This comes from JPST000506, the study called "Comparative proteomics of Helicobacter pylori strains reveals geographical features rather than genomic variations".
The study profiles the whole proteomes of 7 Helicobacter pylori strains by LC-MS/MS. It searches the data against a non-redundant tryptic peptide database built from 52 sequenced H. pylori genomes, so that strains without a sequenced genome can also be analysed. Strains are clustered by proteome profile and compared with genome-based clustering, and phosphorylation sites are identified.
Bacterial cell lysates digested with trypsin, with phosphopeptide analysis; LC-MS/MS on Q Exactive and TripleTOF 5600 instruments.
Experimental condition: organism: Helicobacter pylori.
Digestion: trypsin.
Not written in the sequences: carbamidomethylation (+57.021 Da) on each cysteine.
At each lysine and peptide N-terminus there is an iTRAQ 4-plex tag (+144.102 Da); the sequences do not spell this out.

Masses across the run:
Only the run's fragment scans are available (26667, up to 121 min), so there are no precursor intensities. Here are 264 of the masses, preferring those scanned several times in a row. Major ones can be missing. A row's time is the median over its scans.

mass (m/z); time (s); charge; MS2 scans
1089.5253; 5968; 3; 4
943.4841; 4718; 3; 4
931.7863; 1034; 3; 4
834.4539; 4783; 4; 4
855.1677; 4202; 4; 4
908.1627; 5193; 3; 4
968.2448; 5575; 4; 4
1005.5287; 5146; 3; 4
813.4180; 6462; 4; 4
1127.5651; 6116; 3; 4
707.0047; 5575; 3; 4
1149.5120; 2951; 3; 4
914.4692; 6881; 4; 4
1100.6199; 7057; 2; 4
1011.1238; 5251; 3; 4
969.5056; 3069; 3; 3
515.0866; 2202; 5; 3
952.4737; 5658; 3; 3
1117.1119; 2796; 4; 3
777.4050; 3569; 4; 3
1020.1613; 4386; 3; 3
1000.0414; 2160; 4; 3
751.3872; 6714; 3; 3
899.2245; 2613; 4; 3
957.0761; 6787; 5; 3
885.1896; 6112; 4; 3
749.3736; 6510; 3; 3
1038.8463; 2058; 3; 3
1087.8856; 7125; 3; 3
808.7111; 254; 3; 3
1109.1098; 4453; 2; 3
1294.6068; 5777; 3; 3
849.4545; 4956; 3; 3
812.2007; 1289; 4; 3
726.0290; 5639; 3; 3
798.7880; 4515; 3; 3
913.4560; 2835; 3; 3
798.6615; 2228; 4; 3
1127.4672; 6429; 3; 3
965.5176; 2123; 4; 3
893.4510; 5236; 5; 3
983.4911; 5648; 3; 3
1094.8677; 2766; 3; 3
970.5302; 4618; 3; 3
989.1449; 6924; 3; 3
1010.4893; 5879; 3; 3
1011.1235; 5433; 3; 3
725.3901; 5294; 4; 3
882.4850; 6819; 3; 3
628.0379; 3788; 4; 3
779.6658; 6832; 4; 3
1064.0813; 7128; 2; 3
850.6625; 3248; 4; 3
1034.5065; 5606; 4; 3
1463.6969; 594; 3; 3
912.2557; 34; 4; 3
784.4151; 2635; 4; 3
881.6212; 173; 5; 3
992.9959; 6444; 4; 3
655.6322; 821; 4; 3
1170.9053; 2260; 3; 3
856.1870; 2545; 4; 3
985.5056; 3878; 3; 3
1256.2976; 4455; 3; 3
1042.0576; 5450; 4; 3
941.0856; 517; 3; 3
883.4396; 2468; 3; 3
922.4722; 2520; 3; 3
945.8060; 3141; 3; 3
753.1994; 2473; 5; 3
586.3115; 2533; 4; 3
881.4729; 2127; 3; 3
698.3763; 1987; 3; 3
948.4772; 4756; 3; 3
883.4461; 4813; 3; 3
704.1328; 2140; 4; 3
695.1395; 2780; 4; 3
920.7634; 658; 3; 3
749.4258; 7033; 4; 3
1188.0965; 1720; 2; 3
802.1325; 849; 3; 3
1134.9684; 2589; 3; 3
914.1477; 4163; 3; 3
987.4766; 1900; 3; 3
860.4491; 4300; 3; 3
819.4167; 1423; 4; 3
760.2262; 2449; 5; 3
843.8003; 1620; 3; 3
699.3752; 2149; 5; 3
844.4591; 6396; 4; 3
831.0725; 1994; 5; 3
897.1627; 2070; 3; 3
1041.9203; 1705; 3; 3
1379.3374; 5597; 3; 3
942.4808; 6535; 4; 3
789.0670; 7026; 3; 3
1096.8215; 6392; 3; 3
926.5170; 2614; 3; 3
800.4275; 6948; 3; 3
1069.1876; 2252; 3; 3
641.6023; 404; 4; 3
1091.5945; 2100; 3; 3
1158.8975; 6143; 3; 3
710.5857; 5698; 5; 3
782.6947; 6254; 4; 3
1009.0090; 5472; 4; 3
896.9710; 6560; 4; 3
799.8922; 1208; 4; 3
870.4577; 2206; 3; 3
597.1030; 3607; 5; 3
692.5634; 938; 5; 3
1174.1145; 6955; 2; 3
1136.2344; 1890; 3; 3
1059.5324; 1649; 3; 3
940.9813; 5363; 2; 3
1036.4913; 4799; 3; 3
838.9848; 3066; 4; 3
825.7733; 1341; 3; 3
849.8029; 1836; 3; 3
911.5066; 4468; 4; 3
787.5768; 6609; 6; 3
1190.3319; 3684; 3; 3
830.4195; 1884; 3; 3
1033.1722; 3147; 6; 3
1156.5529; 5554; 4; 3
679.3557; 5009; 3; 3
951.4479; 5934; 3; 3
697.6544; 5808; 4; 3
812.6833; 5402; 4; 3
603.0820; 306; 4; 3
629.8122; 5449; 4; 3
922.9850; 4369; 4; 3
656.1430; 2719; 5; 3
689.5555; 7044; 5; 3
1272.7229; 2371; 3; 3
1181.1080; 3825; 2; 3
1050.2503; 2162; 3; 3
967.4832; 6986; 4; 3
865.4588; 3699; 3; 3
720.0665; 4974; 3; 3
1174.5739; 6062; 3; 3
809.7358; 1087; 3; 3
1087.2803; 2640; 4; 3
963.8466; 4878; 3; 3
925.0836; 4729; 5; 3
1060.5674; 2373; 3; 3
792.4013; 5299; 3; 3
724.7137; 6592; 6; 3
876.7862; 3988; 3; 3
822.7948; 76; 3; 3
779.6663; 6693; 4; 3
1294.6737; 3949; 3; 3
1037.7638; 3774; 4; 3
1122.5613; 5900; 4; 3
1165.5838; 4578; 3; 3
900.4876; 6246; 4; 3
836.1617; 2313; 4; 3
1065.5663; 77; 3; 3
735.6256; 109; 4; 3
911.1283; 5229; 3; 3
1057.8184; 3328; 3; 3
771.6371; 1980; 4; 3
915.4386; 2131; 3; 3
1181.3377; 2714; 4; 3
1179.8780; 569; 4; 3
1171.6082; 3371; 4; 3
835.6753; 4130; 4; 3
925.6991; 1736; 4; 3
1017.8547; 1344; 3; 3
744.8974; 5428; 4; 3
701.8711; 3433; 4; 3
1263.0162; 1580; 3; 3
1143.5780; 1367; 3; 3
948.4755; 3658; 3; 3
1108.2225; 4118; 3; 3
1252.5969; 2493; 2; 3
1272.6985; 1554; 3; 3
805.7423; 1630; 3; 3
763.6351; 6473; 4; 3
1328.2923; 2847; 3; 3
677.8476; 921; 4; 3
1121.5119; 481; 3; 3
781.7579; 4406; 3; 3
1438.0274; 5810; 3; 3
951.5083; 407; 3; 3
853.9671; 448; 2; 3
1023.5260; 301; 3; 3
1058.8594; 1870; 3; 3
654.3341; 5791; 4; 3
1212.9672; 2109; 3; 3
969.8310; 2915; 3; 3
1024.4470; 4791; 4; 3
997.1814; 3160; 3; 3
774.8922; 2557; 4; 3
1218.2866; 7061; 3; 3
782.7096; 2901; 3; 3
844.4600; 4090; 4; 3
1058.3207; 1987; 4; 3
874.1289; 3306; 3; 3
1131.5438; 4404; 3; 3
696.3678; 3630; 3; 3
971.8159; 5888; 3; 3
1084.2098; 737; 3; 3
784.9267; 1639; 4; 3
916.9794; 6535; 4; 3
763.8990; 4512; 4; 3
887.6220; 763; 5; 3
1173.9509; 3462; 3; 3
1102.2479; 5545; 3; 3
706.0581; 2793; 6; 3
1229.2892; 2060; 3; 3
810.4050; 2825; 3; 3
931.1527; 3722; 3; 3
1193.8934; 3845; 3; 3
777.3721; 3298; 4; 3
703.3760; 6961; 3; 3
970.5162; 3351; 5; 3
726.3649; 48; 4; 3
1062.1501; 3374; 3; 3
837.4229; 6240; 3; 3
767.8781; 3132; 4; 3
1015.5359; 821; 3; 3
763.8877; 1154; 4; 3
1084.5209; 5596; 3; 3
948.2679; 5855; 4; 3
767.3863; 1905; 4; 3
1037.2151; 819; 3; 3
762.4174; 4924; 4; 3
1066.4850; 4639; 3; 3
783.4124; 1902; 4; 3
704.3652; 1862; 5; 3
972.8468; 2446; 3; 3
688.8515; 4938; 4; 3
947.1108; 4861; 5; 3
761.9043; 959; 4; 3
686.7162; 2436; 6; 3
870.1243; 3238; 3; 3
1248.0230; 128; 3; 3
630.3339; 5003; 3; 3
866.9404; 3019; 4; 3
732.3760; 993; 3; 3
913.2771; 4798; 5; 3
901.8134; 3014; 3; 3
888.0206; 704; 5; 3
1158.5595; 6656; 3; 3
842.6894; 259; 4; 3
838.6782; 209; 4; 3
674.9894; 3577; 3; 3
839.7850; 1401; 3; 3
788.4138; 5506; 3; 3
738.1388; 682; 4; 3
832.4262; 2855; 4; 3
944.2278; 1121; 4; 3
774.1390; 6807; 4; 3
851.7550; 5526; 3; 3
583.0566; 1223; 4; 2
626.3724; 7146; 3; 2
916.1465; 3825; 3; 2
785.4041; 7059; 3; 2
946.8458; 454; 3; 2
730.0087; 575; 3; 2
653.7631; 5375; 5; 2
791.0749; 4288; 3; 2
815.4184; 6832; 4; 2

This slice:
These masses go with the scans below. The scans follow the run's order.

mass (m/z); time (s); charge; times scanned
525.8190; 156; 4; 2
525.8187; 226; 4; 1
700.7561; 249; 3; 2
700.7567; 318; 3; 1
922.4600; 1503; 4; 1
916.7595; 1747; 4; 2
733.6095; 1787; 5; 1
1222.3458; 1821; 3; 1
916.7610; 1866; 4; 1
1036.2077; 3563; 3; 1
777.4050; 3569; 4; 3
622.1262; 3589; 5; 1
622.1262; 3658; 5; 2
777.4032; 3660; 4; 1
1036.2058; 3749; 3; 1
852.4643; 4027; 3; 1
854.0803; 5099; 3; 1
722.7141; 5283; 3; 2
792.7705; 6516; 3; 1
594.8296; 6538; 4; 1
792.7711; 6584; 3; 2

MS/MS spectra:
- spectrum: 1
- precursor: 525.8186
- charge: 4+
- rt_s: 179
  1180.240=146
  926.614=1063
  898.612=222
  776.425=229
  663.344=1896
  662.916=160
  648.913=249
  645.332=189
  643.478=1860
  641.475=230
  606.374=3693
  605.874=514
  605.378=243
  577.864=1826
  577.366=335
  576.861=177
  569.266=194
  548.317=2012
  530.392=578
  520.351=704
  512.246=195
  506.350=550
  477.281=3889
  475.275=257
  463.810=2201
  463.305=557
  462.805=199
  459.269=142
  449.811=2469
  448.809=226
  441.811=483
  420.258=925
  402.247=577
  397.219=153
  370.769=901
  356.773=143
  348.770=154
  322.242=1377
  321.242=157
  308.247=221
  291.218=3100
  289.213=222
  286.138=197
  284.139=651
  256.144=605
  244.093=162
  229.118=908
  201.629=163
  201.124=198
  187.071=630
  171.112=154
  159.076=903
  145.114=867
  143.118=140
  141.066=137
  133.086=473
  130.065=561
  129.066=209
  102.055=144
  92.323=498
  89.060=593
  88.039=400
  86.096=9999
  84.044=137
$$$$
ID: KLLPWIDGLLDAGEK
Match confidence: 99%
What each peak is: imm. E-H2O = 84.044; imm. L/I = 86.096; imm. D = 88.039; imm. E = 102.055; int AG = 129.066; int GL-CO = 143.118; int DA-CO = 159.076; int GL = 171.112; int DA = 187.071; int ID-CO = 201.124; y2-H2O++ = 201.629; int ID = 229.118; int DAG = 244.093; int PW-CO = 256.144; int PW = 284.139; int IDG = 286.138; y1 = 291.218; b3++ = 322.242; b4++ = 370.769; y2-H2O = 402.247; y2 = 420.258; y3-H2O = 459.269; b5++ = 463.810; y3 = 477.281; b6++ = 520.351; b2 = 530.392; y4 = 548.317; b7++ = 577.864; b8++ = 606.374; b3 = 643.478; y5-H2O = 645.332; b9++ = 662.916; y5 = 663.344; y6 = 776.425; a5 = 898.612; b5 = 926.614

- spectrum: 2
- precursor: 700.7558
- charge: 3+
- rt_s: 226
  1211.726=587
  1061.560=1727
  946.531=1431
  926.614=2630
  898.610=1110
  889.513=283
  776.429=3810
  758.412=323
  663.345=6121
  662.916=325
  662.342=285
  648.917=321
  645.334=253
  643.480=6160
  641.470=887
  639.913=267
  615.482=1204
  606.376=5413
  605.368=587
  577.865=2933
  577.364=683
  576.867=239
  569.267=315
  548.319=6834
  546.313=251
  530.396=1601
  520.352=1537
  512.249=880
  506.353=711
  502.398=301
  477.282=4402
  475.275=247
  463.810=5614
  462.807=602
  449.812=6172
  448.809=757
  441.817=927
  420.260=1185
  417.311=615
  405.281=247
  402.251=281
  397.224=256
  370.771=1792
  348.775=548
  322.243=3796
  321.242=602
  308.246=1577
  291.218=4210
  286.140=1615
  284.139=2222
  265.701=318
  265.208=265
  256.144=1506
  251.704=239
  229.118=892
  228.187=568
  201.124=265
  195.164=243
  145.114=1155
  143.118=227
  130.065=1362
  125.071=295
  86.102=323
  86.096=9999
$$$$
Same neutral mass as scan 1, in a different charge state. Recurring here: that scan's b8++, b9++, y1, y2, y3, y4, y5 and y6.
ID: KLLPWIDGLLDAGEK
Match confidence: 99%
What each peak is: imm. L/I = 86.096; int ID-CO = 201.124; int ID = 229.118; int PW-CO = 256.144; b2++ = 265.701; int PW = 284.139; int IDG = 286.140; y1 = 291.218; b3++ = 322.243; b4++ = 370.771; int LPW = 397.224; y2-H2O = 402.251; b1 = 417.311; y2 = 420.260; b5++ = 463.810; y3 = 477.282; a2 = 502.398; int PWID = 512.249; b6++ = 520.352; b2 = 530.396; y4 = 548.319; b7++ = 577.865; b8++ = 606.376; a3 = 615.482; b3 = 643.480; y5-H2O = 645.334; b9++ = 662.916; y5 = 663.345; y6-H2O = 758.412; y6 = 776.429; y7 = 889.513; b5 = 926.614; y8 = 946.531; y9 = 1061.560; b8 = 1211.726

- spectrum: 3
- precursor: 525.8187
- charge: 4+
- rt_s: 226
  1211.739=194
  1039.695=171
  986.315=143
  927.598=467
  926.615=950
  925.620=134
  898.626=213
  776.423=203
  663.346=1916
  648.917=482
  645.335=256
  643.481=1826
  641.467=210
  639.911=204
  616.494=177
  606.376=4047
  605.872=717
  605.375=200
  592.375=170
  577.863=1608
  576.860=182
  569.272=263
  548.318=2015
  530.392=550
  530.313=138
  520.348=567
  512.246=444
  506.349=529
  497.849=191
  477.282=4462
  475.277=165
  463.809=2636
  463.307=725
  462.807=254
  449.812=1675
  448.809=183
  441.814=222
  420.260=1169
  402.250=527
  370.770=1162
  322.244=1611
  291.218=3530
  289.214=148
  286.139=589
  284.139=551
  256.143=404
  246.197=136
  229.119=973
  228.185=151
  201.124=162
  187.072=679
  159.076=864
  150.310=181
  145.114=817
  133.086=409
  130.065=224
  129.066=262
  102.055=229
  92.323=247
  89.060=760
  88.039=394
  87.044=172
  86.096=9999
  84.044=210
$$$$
The same neutral mass as scan 2, in a different charge state and at about the same time. The peaks in common include scan 2's b8, b8++, y1, y2, y3, y4, y5 and y6.
ID: KLLPWIDGLLDAGEK
Match confidence: 99%
What each peak is: imm. E-H2O = 84.044; imm. L/I = 86.096; imm. D = 88.039; imm. E = 102.055; int AG = 129.066; int DA-CO = 159.076; int DA = 187.072; int ID-CO = 201.124; int ID = 229.119; int PW-CO = 256.143; int PW = 284.139; int IDG = 286.139; y1 = 291.218; b3++ = 322.244; b4++ = 370.770; y2-H2O = 402.250; y2 = 420.260; b5++ = 463.809; y3 = 477.282; b6++ = 520.348; y4-H2O = 530.313; b2 = 530.392; y4 = 548.318; int PWIDG = 569.272; b7++ = 577.863; b8++ = 606.376; b3 = 643.481; y5-H2O = 645.335; y5 = 663.346; y6 = 776.423; b5 = 926.615; b6 = 1039.695; b8 = 1211.739

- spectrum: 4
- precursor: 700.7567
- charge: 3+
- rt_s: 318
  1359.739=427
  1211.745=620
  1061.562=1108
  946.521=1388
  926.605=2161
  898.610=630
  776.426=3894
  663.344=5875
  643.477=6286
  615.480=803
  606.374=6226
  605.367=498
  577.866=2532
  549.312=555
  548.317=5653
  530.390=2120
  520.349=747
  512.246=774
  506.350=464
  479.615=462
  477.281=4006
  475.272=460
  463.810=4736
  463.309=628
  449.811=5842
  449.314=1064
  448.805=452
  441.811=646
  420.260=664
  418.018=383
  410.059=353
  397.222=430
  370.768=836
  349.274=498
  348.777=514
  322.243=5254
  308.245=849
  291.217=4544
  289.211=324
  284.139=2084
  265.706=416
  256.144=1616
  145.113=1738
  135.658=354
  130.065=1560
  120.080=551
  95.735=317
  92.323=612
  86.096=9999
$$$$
The same neutral mass as scan 3, at another charge, but 2 min later. Recurring here: that scan's b8, b8++, y1, y2, y3, y4, y5 and y6.
ID: KLLPWIDGLLDAGEK
Match confidence: 99%
What each peak is: imm. L/I = 86.096; int PW-CO = 256.144; int PW = 284.139; y1 = 291.217; b3++ = 322.243; b4++ = 370.768; int LPW = 397.222; y2 = 420.260; b5++ = 463.810; y3 = 477.281; b6++ = 520.349; b2 = 530.390; y4 = 548.317; b7++ = 577.866; b8++ = 606.374; a3 = 615.480; b3 = 643.477; y5 = 663.344; y6 = 776.426; a5 = 898.610; b5 = 926.605; y8 = 946.521; y9 = 1061.562; b8 = 1211.745

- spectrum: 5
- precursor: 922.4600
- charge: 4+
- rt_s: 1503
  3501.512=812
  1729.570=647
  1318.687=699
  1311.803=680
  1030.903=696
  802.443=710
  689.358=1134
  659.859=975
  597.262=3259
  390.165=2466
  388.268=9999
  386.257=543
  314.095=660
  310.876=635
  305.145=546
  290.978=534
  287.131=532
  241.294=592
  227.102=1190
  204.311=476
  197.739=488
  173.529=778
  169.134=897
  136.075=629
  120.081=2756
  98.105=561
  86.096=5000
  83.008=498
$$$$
ID: YSSDPTGALTEDSIDDTFLPVPEYINQSVPK
Match confidence: 60%
What each peak is: imm. L/I = 86.096; imm. F = 120.081; imm. Y = 136.075; int PE = 227.102; y2 = 388.268; int PEY = 390.165; b4 = 597.262; y10++ = 659.859; y10 = 1318.687

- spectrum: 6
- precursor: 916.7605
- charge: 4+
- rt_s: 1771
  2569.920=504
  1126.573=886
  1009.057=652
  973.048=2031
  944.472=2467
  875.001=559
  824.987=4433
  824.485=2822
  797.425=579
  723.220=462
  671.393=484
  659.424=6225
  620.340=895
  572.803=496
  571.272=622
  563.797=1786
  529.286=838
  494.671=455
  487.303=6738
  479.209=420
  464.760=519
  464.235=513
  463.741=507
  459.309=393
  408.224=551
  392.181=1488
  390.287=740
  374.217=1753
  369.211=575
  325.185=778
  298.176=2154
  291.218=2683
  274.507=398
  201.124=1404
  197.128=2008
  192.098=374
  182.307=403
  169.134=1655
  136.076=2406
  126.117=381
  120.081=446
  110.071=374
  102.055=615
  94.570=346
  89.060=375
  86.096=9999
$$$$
ID: TQLPSGSELSLYDIAPVTPGVAVDLSHIPTAVK
Match confidence: 90%
What each peak is: imm. L/I = 86.096; imm. E = 102.055; imm. H = 110.071; imm. Y = 136.076; int PV-CO = 169.134; int PV = 197.128; int LS = 201.124; y1 = 291.218; int LPS = 298.176; b2 = 374.217; y2 = 390.287; int LYD = 392.181; a3 = 459.309; b3 = 487.303; int PSGSEL = 571.272; y5 = 659.424; b5 = 671.393; b7-H2O = 797.425; y15++ = 824.485; y15++ 13C = 824.987; y16++ = 875.001; b8 = 944.472; y18++ = 973.048; b10-H2O = 1126.573

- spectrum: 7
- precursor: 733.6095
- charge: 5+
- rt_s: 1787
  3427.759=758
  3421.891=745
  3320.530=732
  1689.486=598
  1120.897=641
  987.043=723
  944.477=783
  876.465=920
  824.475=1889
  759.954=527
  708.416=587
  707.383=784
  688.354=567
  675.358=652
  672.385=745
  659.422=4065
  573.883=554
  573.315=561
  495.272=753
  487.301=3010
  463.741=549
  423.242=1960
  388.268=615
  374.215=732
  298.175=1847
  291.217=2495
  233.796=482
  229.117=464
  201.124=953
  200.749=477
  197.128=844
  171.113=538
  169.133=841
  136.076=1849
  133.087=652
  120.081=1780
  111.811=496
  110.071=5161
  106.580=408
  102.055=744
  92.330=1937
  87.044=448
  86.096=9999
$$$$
The same neutral mass as scan 6, in a different charge state and at about the same time. Shared peaks include that scan's b2, b3, b8, y1, y5 and y15++.
ID: TQLPSGSELSLYDIAPVTPGVAVDLSHIPTAVK
Match confidence: 60%
What each peak is: imm. L/I = 86.096; imm. E = 102.055; imm. H = 110.071; imm. Y = 136.076; int PV-CO = 169.133; int VA = 171.113; int PV = 197.128; int LS = 201.124; int DI = 229.117; y1 = 291.217; int LPS = 298.175; b2 = 374.215; b3 = 487.301; y5 = 659.422; y15++ = 824.475; b8 = 944.477

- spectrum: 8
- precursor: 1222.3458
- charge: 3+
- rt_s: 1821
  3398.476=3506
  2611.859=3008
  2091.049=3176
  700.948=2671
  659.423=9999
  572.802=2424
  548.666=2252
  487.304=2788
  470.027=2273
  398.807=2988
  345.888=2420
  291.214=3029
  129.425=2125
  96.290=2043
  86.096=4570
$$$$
ID: TQLPSGSELSLYDIAPVTPGVAVDLSHIPTAVK as its M+1 isotope
Match confidence: 60%
What each peak is: imm. L/I = 86.096; y1 = 291.214; b3 = 487.304; y5 = 659.423

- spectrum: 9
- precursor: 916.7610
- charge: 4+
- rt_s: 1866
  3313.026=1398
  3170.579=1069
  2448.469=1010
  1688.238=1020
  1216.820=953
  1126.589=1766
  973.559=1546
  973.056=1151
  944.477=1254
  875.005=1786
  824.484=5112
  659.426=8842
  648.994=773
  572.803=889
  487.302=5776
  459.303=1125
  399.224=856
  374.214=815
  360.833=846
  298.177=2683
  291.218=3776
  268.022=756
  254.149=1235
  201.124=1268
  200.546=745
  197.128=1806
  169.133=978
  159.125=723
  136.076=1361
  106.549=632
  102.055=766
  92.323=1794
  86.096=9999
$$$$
Same precursor as scan 6, but 2 min later. Recurring here: that scan's b2, b3, b8, y1, y5, y15++, y16++ and y18++.
ID: TQLPSGSELSLYDIAPVTPGVAVDLSHIPTAVK
Match confidence: 90%
What each peak is: imm. L/I = 86.096; imm. E = 102.055; imm. Y = 136.076; int PV-CO = 169.133; int PV = 197.128; int LS = 201.124; int PGV = 254.149; y1 = 291.218; int LPS = 298.177; b2 = 374.214; int AVDL = 399.224; a3 = 459.303; b3 = 487.302; y5 = 659.426; y15++ = 824.484; y16++ = 875.005; b8 = 944.477; y18++ = 973.056; y18++ 13C = 973.559; b10-H2O = 1126.589

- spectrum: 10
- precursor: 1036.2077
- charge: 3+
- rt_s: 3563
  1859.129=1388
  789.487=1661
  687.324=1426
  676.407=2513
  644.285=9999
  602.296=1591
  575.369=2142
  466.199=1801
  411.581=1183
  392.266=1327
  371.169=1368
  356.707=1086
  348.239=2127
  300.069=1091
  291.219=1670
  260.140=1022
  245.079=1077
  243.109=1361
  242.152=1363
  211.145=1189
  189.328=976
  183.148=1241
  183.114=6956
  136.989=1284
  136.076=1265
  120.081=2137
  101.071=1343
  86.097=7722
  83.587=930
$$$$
ID: TVHCCELQDILQNQYSALITNIGK
Match confidence: 90%
What each peak is: imm. L/I = 86.097; imm. Q = 101.071; imm. Y = 136.076; int LQ = 242.152; int QN = 243.109; y1 = 291.219; y2 = 348.239; int QNQ = 371.169; b6++ = 466.199; y4 = 575.369; b9++ = 644.285; y5 = 676.407; y6 = 789.487

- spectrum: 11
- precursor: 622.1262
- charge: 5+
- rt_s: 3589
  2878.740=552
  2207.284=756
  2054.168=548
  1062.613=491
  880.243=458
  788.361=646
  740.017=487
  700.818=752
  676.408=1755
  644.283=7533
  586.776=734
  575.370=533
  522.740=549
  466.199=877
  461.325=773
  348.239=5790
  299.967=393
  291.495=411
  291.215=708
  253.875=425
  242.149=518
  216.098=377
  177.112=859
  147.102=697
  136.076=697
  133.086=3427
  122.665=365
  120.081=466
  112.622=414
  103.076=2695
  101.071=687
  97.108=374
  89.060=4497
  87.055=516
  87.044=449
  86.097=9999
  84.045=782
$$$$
Same neutral mass as scan 10, in a different charge state and at about the same time. Recurring here: that scan's b6++, b9++, y1, y2, y4 and y5.
ID: TVHCCELQDILQNQYSALITNIGK
Match confidence: 90%
What each peak is: imm. E-H2O = 84.045; imm. L/I = 86.097; imm. N = 87.055; imm. Q = 101.071; imm. Y = 136.076; int TN = 216.098; int LQ = 242.149; y1 = 291.215; y2 = 348.239; y3 = 461.325; b6++ = 466.199; b7++ = 522.740; y4 = 575.370; b8++ = 586.776; b9++ = 644.283; y5 = 676.408; b10++ = 700.818

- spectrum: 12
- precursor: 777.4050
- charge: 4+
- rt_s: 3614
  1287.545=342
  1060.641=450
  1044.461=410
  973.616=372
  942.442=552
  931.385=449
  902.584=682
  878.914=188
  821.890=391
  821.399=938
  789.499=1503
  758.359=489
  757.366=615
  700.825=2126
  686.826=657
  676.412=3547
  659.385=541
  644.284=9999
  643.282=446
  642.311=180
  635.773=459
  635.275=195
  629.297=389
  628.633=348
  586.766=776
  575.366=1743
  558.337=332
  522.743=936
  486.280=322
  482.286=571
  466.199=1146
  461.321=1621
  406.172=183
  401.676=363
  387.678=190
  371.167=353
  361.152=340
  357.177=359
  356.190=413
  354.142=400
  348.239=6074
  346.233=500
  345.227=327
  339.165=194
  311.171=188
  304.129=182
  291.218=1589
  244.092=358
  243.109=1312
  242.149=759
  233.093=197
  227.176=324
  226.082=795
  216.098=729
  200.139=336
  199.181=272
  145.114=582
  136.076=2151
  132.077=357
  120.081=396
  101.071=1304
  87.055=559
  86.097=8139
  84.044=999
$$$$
The same neutral mass as scan 11, at another charge and at about the same time. Recurring here: scan 11's b8++, b9++, b10++, y1, y2, y3, y4 and y5.
ID: TVHCCELQDILQNQYSALITNIGK
Match confidence: 99%
What each peak is: imm. E-H2O = 84.044; imm. L/I = 86.097; imm. N = 87.055; imm. Q = 101.071; imm. Y = 136.076; int IL-CO = 199.181; int TN = 216.098; int IL = 227.176; int LQ = 242.149; int QN = 243.109; int QD = 244.092; y1 = 291.218; b2 = 345.227; y2 = 348.239; int LQD = 357.177; int QNQ = 371.167; b5++ = 401.676; int NQY = 406.172; y3 = 461.321; b6++ = 466.199; b3 = 482.286; b7++ = 522.743; y4-NH3 = 558.337; y4 = 575.366; b8++ = 586.766; b9-H2O++ = 635.275; b9-NH3++ = 635.773; b4 = 642.311; b9++ = 644.284; y5-NH3 = 659.385; y5 = 676.412; b10++ = 700.825; b11++ = 757.366; y6 = 789.499; b12++ = 821.399; y7 = 902.584; b6 = 931.385; b14++ = 942.442; y8 = 973.616; b7 = 1044.461; y9 = 1060.641; b9 = 1287.545

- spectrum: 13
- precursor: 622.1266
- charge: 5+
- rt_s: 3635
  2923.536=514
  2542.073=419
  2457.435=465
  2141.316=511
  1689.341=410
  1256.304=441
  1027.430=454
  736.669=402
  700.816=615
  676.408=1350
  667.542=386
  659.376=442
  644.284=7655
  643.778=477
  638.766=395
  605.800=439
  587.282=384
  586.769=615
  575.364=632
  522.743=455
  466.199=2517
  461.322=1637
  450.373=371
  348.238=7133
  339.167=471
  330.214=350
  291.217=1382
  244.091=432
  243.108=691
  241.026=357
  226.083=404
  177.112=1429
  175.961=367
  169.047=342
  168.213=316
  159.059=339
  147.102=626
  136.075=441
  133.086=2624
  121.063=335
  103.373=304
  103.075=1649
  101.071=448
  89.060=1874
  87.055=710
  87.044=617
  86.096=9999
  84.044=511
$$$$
The same precursor as scan 11. The peaks in common include that scan's b8++, b9++, b10++, y1, y2, y3, y4 and y5.
ID: TVHCCELQDILQNQYSALITNIGK
Match confidence: 90%
What each peak is: imm. E-H2O = 84.044; imm. L/I = 86.096; imm. N = 87.055; imm. Q = 101.071; imm. Y = 136.075; int QN = 243.108; int QD = 244.091; y1 = 291.217; y2 = 348.238; y3 = 461.322; b6++ = 466.199; b7++ = 522.743; y4 = 575.364; b8++ = 586.769; b9++ = 644.284; y5-NH3 = 659.376; y5 = 676.408; b10++ = 700.816

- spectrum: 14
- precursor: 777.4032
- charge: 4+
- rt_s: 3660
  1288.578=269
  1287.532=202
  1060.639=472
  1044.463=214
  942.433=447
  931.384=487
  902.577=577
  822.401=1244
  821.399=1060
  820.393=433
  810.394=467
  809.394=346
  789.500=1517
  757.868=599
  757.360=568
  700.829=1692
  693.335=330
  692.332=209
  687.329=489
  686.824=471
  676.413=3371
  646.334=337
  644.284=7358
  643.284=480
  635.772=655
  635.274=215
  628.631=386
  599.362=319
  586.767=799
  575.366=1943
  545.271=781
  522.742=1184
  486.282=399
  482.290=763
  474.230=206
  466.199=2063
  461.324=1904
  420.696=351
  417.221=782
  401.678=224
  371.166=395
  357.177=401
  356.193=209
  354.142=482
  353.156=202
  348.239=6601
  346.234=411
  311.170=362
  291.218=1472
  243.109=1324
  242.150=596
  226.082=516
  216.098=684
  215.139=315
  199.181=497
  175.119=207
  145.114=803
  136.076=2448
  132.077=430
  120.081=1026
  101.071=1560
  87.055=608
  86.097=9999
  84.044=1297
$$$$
The same precursor as scan 12. The peaks in common include scan 12's y1, y2, y3, y4, y5, y6, y7 and y9.
ID: TVHCCELQDILQNQYSALITNIGK
Match confidence: 99%
What each peak is: imm. E-H2O = 84.044; imm. L/I = 86.097; imm. N = 87.055; imm. Q = 101.071; imm. Y = 136.076; int IT = 215.139; int TN = 216.098; int LQ = 242.150; int QN = 243.109; y1 = 291.218; y2 = 348.239; int LQN = 356.193; int LQD = 357.177; int QNQ = 371.166; b5++ = 401.678; y3 = 461.324; b6++ = 466.199; b3 = 482.290; b7++ = 522.742; y4 = 575.366; b8++ = 586.767; b9-H2O++ = 635.274; b9-NH3++ = 635.772; b9++ = 644.284; y5 = 676.413; b10++ = 700.829; b11++ = 757.360; b11++ 13C = 757.868; y6 = 789.500; b12++ = 821.399; y7 = 902.577; b6 = 931.384; b14++ = 942.433; b7 = 1044.463; y9 = 1060.639; b9 = 1287.532

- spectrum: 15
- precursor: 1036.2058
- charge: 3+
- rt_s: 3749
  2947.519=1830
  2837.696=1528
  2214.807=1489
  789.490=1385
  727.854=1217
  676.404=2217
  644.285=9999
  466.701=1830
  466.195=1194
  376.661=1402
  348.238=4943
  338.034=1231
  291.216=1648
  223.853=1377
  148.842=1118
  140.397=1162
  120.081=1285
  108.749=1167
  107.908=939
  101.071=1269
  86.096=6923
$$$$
Same neutral mass as scan 11, at another charge, but 3 min later. The peaks in common include that scan's b6++, b9++, y1, y2 and y5.
ID: TVHCCELQDILQNQYSALITNIGK
Match confidence: 90%
What each peak is: imm. L/I = 86.096; imm. Q = 101.071; y1 = 291.216; y2 = 348.238; b6++ = 466.195; b9++ = 644.285; y5 = 676.404; y6 = 789.490

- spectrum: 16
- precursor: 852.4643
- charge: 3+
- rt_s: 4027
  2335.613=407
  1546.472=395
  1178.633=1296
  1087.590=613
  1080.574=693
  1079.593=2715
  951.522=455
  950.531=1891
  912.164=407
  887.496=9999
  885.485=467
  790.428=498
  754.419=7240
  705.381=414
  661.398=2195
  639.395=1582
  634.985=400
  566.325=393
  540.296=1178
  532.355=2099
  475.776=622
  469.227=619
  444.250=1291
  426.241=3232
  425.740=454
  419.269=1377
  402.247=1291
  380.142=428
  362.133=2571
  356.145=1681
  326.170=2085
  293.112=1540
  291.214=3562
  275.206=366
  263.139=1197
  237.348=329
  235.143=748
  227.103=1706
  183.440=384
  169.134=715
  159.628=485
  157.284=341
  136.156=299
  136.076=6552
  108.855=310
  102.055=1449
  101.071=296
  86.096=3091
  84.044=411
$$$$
ID: AELKSLSDTLEEVLSSSGEK as its M+1 isotope
Match confidence: 30%
Next best: GSLVGM[Oxidation]VTFDSVAEIRNNLTK - 20%
What each peak is under the best match: imm. E-H2O = 84.044; imm. L/I = 86.096; imm. E = 102.055; y1 = 291.214; y5++ = 326.170; y2-H2O = 402.247; y7++ = 426.241; y8++ = 475.776; y9++ = 540.296; y8 = 950.531; y9 = 1079.593

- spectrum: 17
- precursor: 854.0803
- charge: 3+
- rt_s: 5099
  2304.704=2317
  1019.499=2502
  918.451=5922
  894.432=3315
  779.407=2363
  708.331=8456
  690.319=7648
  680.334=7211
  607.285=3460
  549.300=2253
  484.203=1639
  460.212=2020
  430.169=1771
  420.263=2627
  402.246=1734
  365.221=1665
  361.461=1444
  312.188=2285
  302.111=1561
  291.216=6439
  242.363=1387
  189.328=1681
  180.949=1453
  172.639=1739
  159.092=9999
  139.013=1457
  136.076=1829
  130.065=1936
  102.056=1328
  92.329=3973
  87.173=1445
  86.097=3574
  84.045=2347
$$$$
ID: EGEFTPITWDQAFDVMEEK
Match confidence: 99%
What each peak is: imm. E-H2O = 84.045; imm. L/I = 86.097; imm. E = 102.056; imm. W = 159.092; y1 = 291.216; int WD = 302.111; y2-H2O = 402.246; y2 = 420.263; int WDQ = 430.169; b3 = 460.212; y3 = 549.300; b4 = 607.285; y4 = 680.334; b5-H2O = 690.319; b5 = 708.331; y5 = 779.407; y6 = 894.432; b7 = 918.451; b8 = 1019.499

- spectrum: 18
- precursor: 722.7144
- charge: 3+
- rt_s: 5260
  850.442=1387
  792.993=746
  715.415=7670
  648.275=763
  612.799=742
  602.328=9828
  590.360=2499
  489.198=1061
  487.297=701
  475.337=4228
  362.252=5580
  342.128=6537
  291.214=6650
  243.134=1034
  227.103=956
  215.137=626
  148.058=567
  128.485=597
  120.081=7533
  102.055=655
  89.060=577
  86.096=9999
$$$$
ID: TLQDIPEDFLEMDLAK
Match confidence: 99%
What each peak is: imm. L/I = 86.096; imm. E = 102.055; imm. F = 120.081; int LE-CO = 215.137; int PE = 227.103; int LE = 243.134; y1 = 291.214; int PED = 342.128; y2 = 362.252; y3 = 475.337; b3 = 487.297; int PEDF = 489.198; y4 = 590.360; b4 = 602.328; b5 = 715.415; y6 = 850.442

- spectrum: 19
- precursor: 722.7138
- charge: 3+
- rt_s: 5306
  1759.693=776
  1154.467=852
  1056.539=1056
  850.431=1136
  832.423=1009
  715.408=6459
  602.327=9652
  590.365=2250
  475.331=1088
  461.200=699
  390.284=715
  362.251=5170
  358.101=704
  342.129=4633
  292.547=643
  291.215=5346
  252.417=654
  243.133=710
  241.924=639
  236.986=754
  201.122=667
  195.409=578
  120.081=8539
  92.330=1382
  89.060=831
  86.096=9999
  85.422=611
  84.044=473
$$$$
Same precursor as scan 18. Recurring here: scan 18's b4, b5, y1, y2, y3, y4 and y6.
ID: TLQDIPEDFLEMDLAK
Match confidence: 99%
What each peak is: imm. E-H2O = 84.044; imm. L/I = 86.096; imm. F = 120.081; int LE = 243.133; y1 = 291.215; int PED = 342.129; y2 = 362.251; y3 = 475.331; y4 = 590.365; b4 = 602.327; b5 = 715.408; y6-H2O = 832.423; y6 = 850.431; b8 = 1056.539

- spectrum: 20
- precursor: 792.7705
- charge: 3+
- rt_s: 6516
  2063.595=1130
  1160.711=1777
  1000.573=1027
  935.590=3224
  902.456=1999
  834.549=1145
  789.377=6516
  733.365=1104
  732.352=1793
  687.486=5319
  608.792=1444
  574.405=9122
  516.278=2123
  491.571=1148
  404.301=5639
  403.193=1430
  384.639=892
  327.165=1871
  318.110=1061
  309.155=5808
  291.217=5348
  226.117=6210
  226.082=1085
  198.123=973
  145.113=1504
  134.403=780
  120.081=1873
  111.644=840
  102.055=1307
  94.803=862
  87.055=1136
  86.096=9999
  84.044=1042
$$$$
ID: EEITDGLENAPQTFIGLLK
Match confidence: 99%
What each peak is: imm. E-H2O = 84.044; imm. L/I = 86.096; imm. N = 87.055; imm. E = 102.055; imm. F = 120.081; int PQ-CO = 198.123; int PQ = 226.117; y1 = 291.217; int PQT-H2O = 309.155; int PQT = 327.165; b2 = 403.193; y2 = 404.301; b3 = 516.278; y4 = 574.405; y5 = 687.486; b5 = 732.352; b6 = 789.377; y6 = 834.549; b7 = 902.456; y7 = 935.590; y9 = 1160.711

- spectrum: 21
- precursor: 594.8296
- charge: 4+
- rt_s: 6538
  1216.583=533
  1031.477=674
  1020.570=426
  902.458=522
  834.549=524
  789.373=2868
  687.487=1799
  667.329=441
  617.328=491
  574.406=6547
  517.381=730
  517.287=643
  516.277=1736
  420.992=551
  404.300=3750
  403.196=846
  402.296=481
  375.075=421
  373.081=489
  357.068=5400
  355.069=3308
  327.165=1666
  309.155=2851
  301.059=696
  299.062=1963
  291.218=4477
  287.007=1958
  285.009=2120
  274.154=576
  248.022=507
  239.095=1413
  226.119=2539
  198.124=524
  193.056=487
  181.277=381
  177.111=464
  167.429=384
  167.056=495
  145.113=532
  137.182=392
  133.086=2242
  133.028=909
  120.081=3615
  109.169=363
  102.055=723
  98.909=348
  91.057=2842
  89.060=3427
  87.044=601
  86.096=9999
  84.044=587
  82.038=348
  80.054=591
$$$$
The same neutral mass as scan 20, at another charge and at about the same time. Shared peaks include scan 20's b3, b6, b7, y1, y2, y4, y5 and y6.
ID: EEITDGLENAPQTFIGLLK
Match confidence: 99%
What each peak is: imm. E-H2O = 84.044; imm. L/I = 86.096; imm. E = 102.055; imm. F = 120.081; int PQ-CO = 198.124; int PQ = 226.119; b1 = 274.154; y1 = 291.218; int PQT-H2O = 309.155; int PQT = 327.165; b2 = 403.196; y2 = 404.300; b3 = 516.277; y3 = 517.381; y4 = 574.406; b4 = 617.328; y5 = 687.487; b6 = 789.373; y6 = 834.549; b7 = 902.458; b10 = 1216.583

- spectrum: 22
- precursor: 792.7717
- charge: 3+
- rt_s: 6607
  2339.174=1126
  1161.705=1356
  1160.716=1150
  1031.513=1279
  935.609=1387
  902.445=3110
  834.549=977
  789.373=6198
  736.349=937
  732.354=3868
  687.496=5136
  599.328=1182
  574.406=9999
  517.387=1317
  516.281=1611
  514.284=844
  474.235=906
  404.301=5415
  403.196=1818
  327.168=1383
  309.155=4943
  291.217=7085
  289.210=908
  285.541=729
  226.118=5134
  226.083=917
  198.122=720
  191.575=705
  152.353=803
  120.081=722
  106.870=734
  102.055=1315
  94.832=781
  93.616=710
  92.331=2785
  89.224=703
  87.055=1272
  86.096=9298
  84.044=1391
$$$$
Same precursor as scan 20, but 2 min later. The peaks in common include scan 20's b7, y1, y2, y4, y5, y6, y7 and y9.
ID: EEITDGLENAPQTFIGLLK
Match confidence: 99%
What each peak is: imm. E-H2O = 84.044; imm. L/I = 86.096; imm. N = 87.055; imm. E = 102.055; imm. F = 120.081; int PQ = 226.118; y1 = 291.217; int PQT-H2O = 309.155; int PQT = 327.168; b2 = 403.196; y2 = 404.301; int PQTF = 474.235; b3 = 516.281; y3 = 517.387; y4 = 574.406; y5 = 687.496; b5 = 732.354; b6 = 789.373; y6 = 834.549; b7 = 902.445; y7 = 935.609; b8 = 1031.513; y9 = 1160.716

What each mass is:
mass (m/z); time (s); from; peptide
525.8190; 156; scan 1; KLLPWIDGLLDAGEK
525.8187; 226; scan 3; KLLPWIDGLLDAGEK
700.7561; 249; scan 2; KLLPWIDGLLDAGEK
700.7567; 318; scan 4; KLLPWIDGLLDAGEK
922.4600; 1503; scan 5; YSSDPTGALTEDSIDDTFLPVPEYINQSVPK (uncertain)
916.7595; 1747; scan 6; TQLPSGSELSLYDIAPVTPGVAVDLSHIPTAVK
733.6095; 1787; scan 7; TQLPSGSELSLYDIAPVTPGVAVDLSHIPTAVK (uncertain)
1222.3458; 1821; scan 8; TQLPSGSELSLYDIAPVTPGVAVDLSHIPTAVK as its M+1 isotope (uncertain)
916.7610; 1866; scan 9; TQLPSGSELSLYDIAPVTPGVAVDLSHIPTAVK
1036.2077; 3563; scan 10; TVHCCELQDILQNQYSALITNIGK
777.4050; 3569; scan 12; TVHCCELQDILQNQYSALITNIGK
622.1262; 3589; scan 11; TVHCCELQDILQNQYSALITNIGK
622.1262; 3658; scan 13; TVHCCELQDILQNQYSALITNIGK
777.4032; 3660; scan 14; TVHCCELQDILQNQYSALITNIGK
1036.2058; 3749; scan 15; TVHCCELQDILQNQYSALITNIGK
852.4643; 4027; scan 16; AELKSLSDTLEEVLSSSGEK as its M+1 isotope (only a guess)
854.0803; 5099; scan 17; EGEFTPITWDQAFDVMEEK
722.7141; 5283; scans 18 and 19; TLQDIPEDFLEMDLAK
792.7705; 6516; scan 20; EEITDGLENAPQTFIGLLK
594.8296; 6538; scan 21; EEITDGLENAPQTFIGLLK
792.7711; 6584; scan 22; EEITDGLENAPQTFIGLLK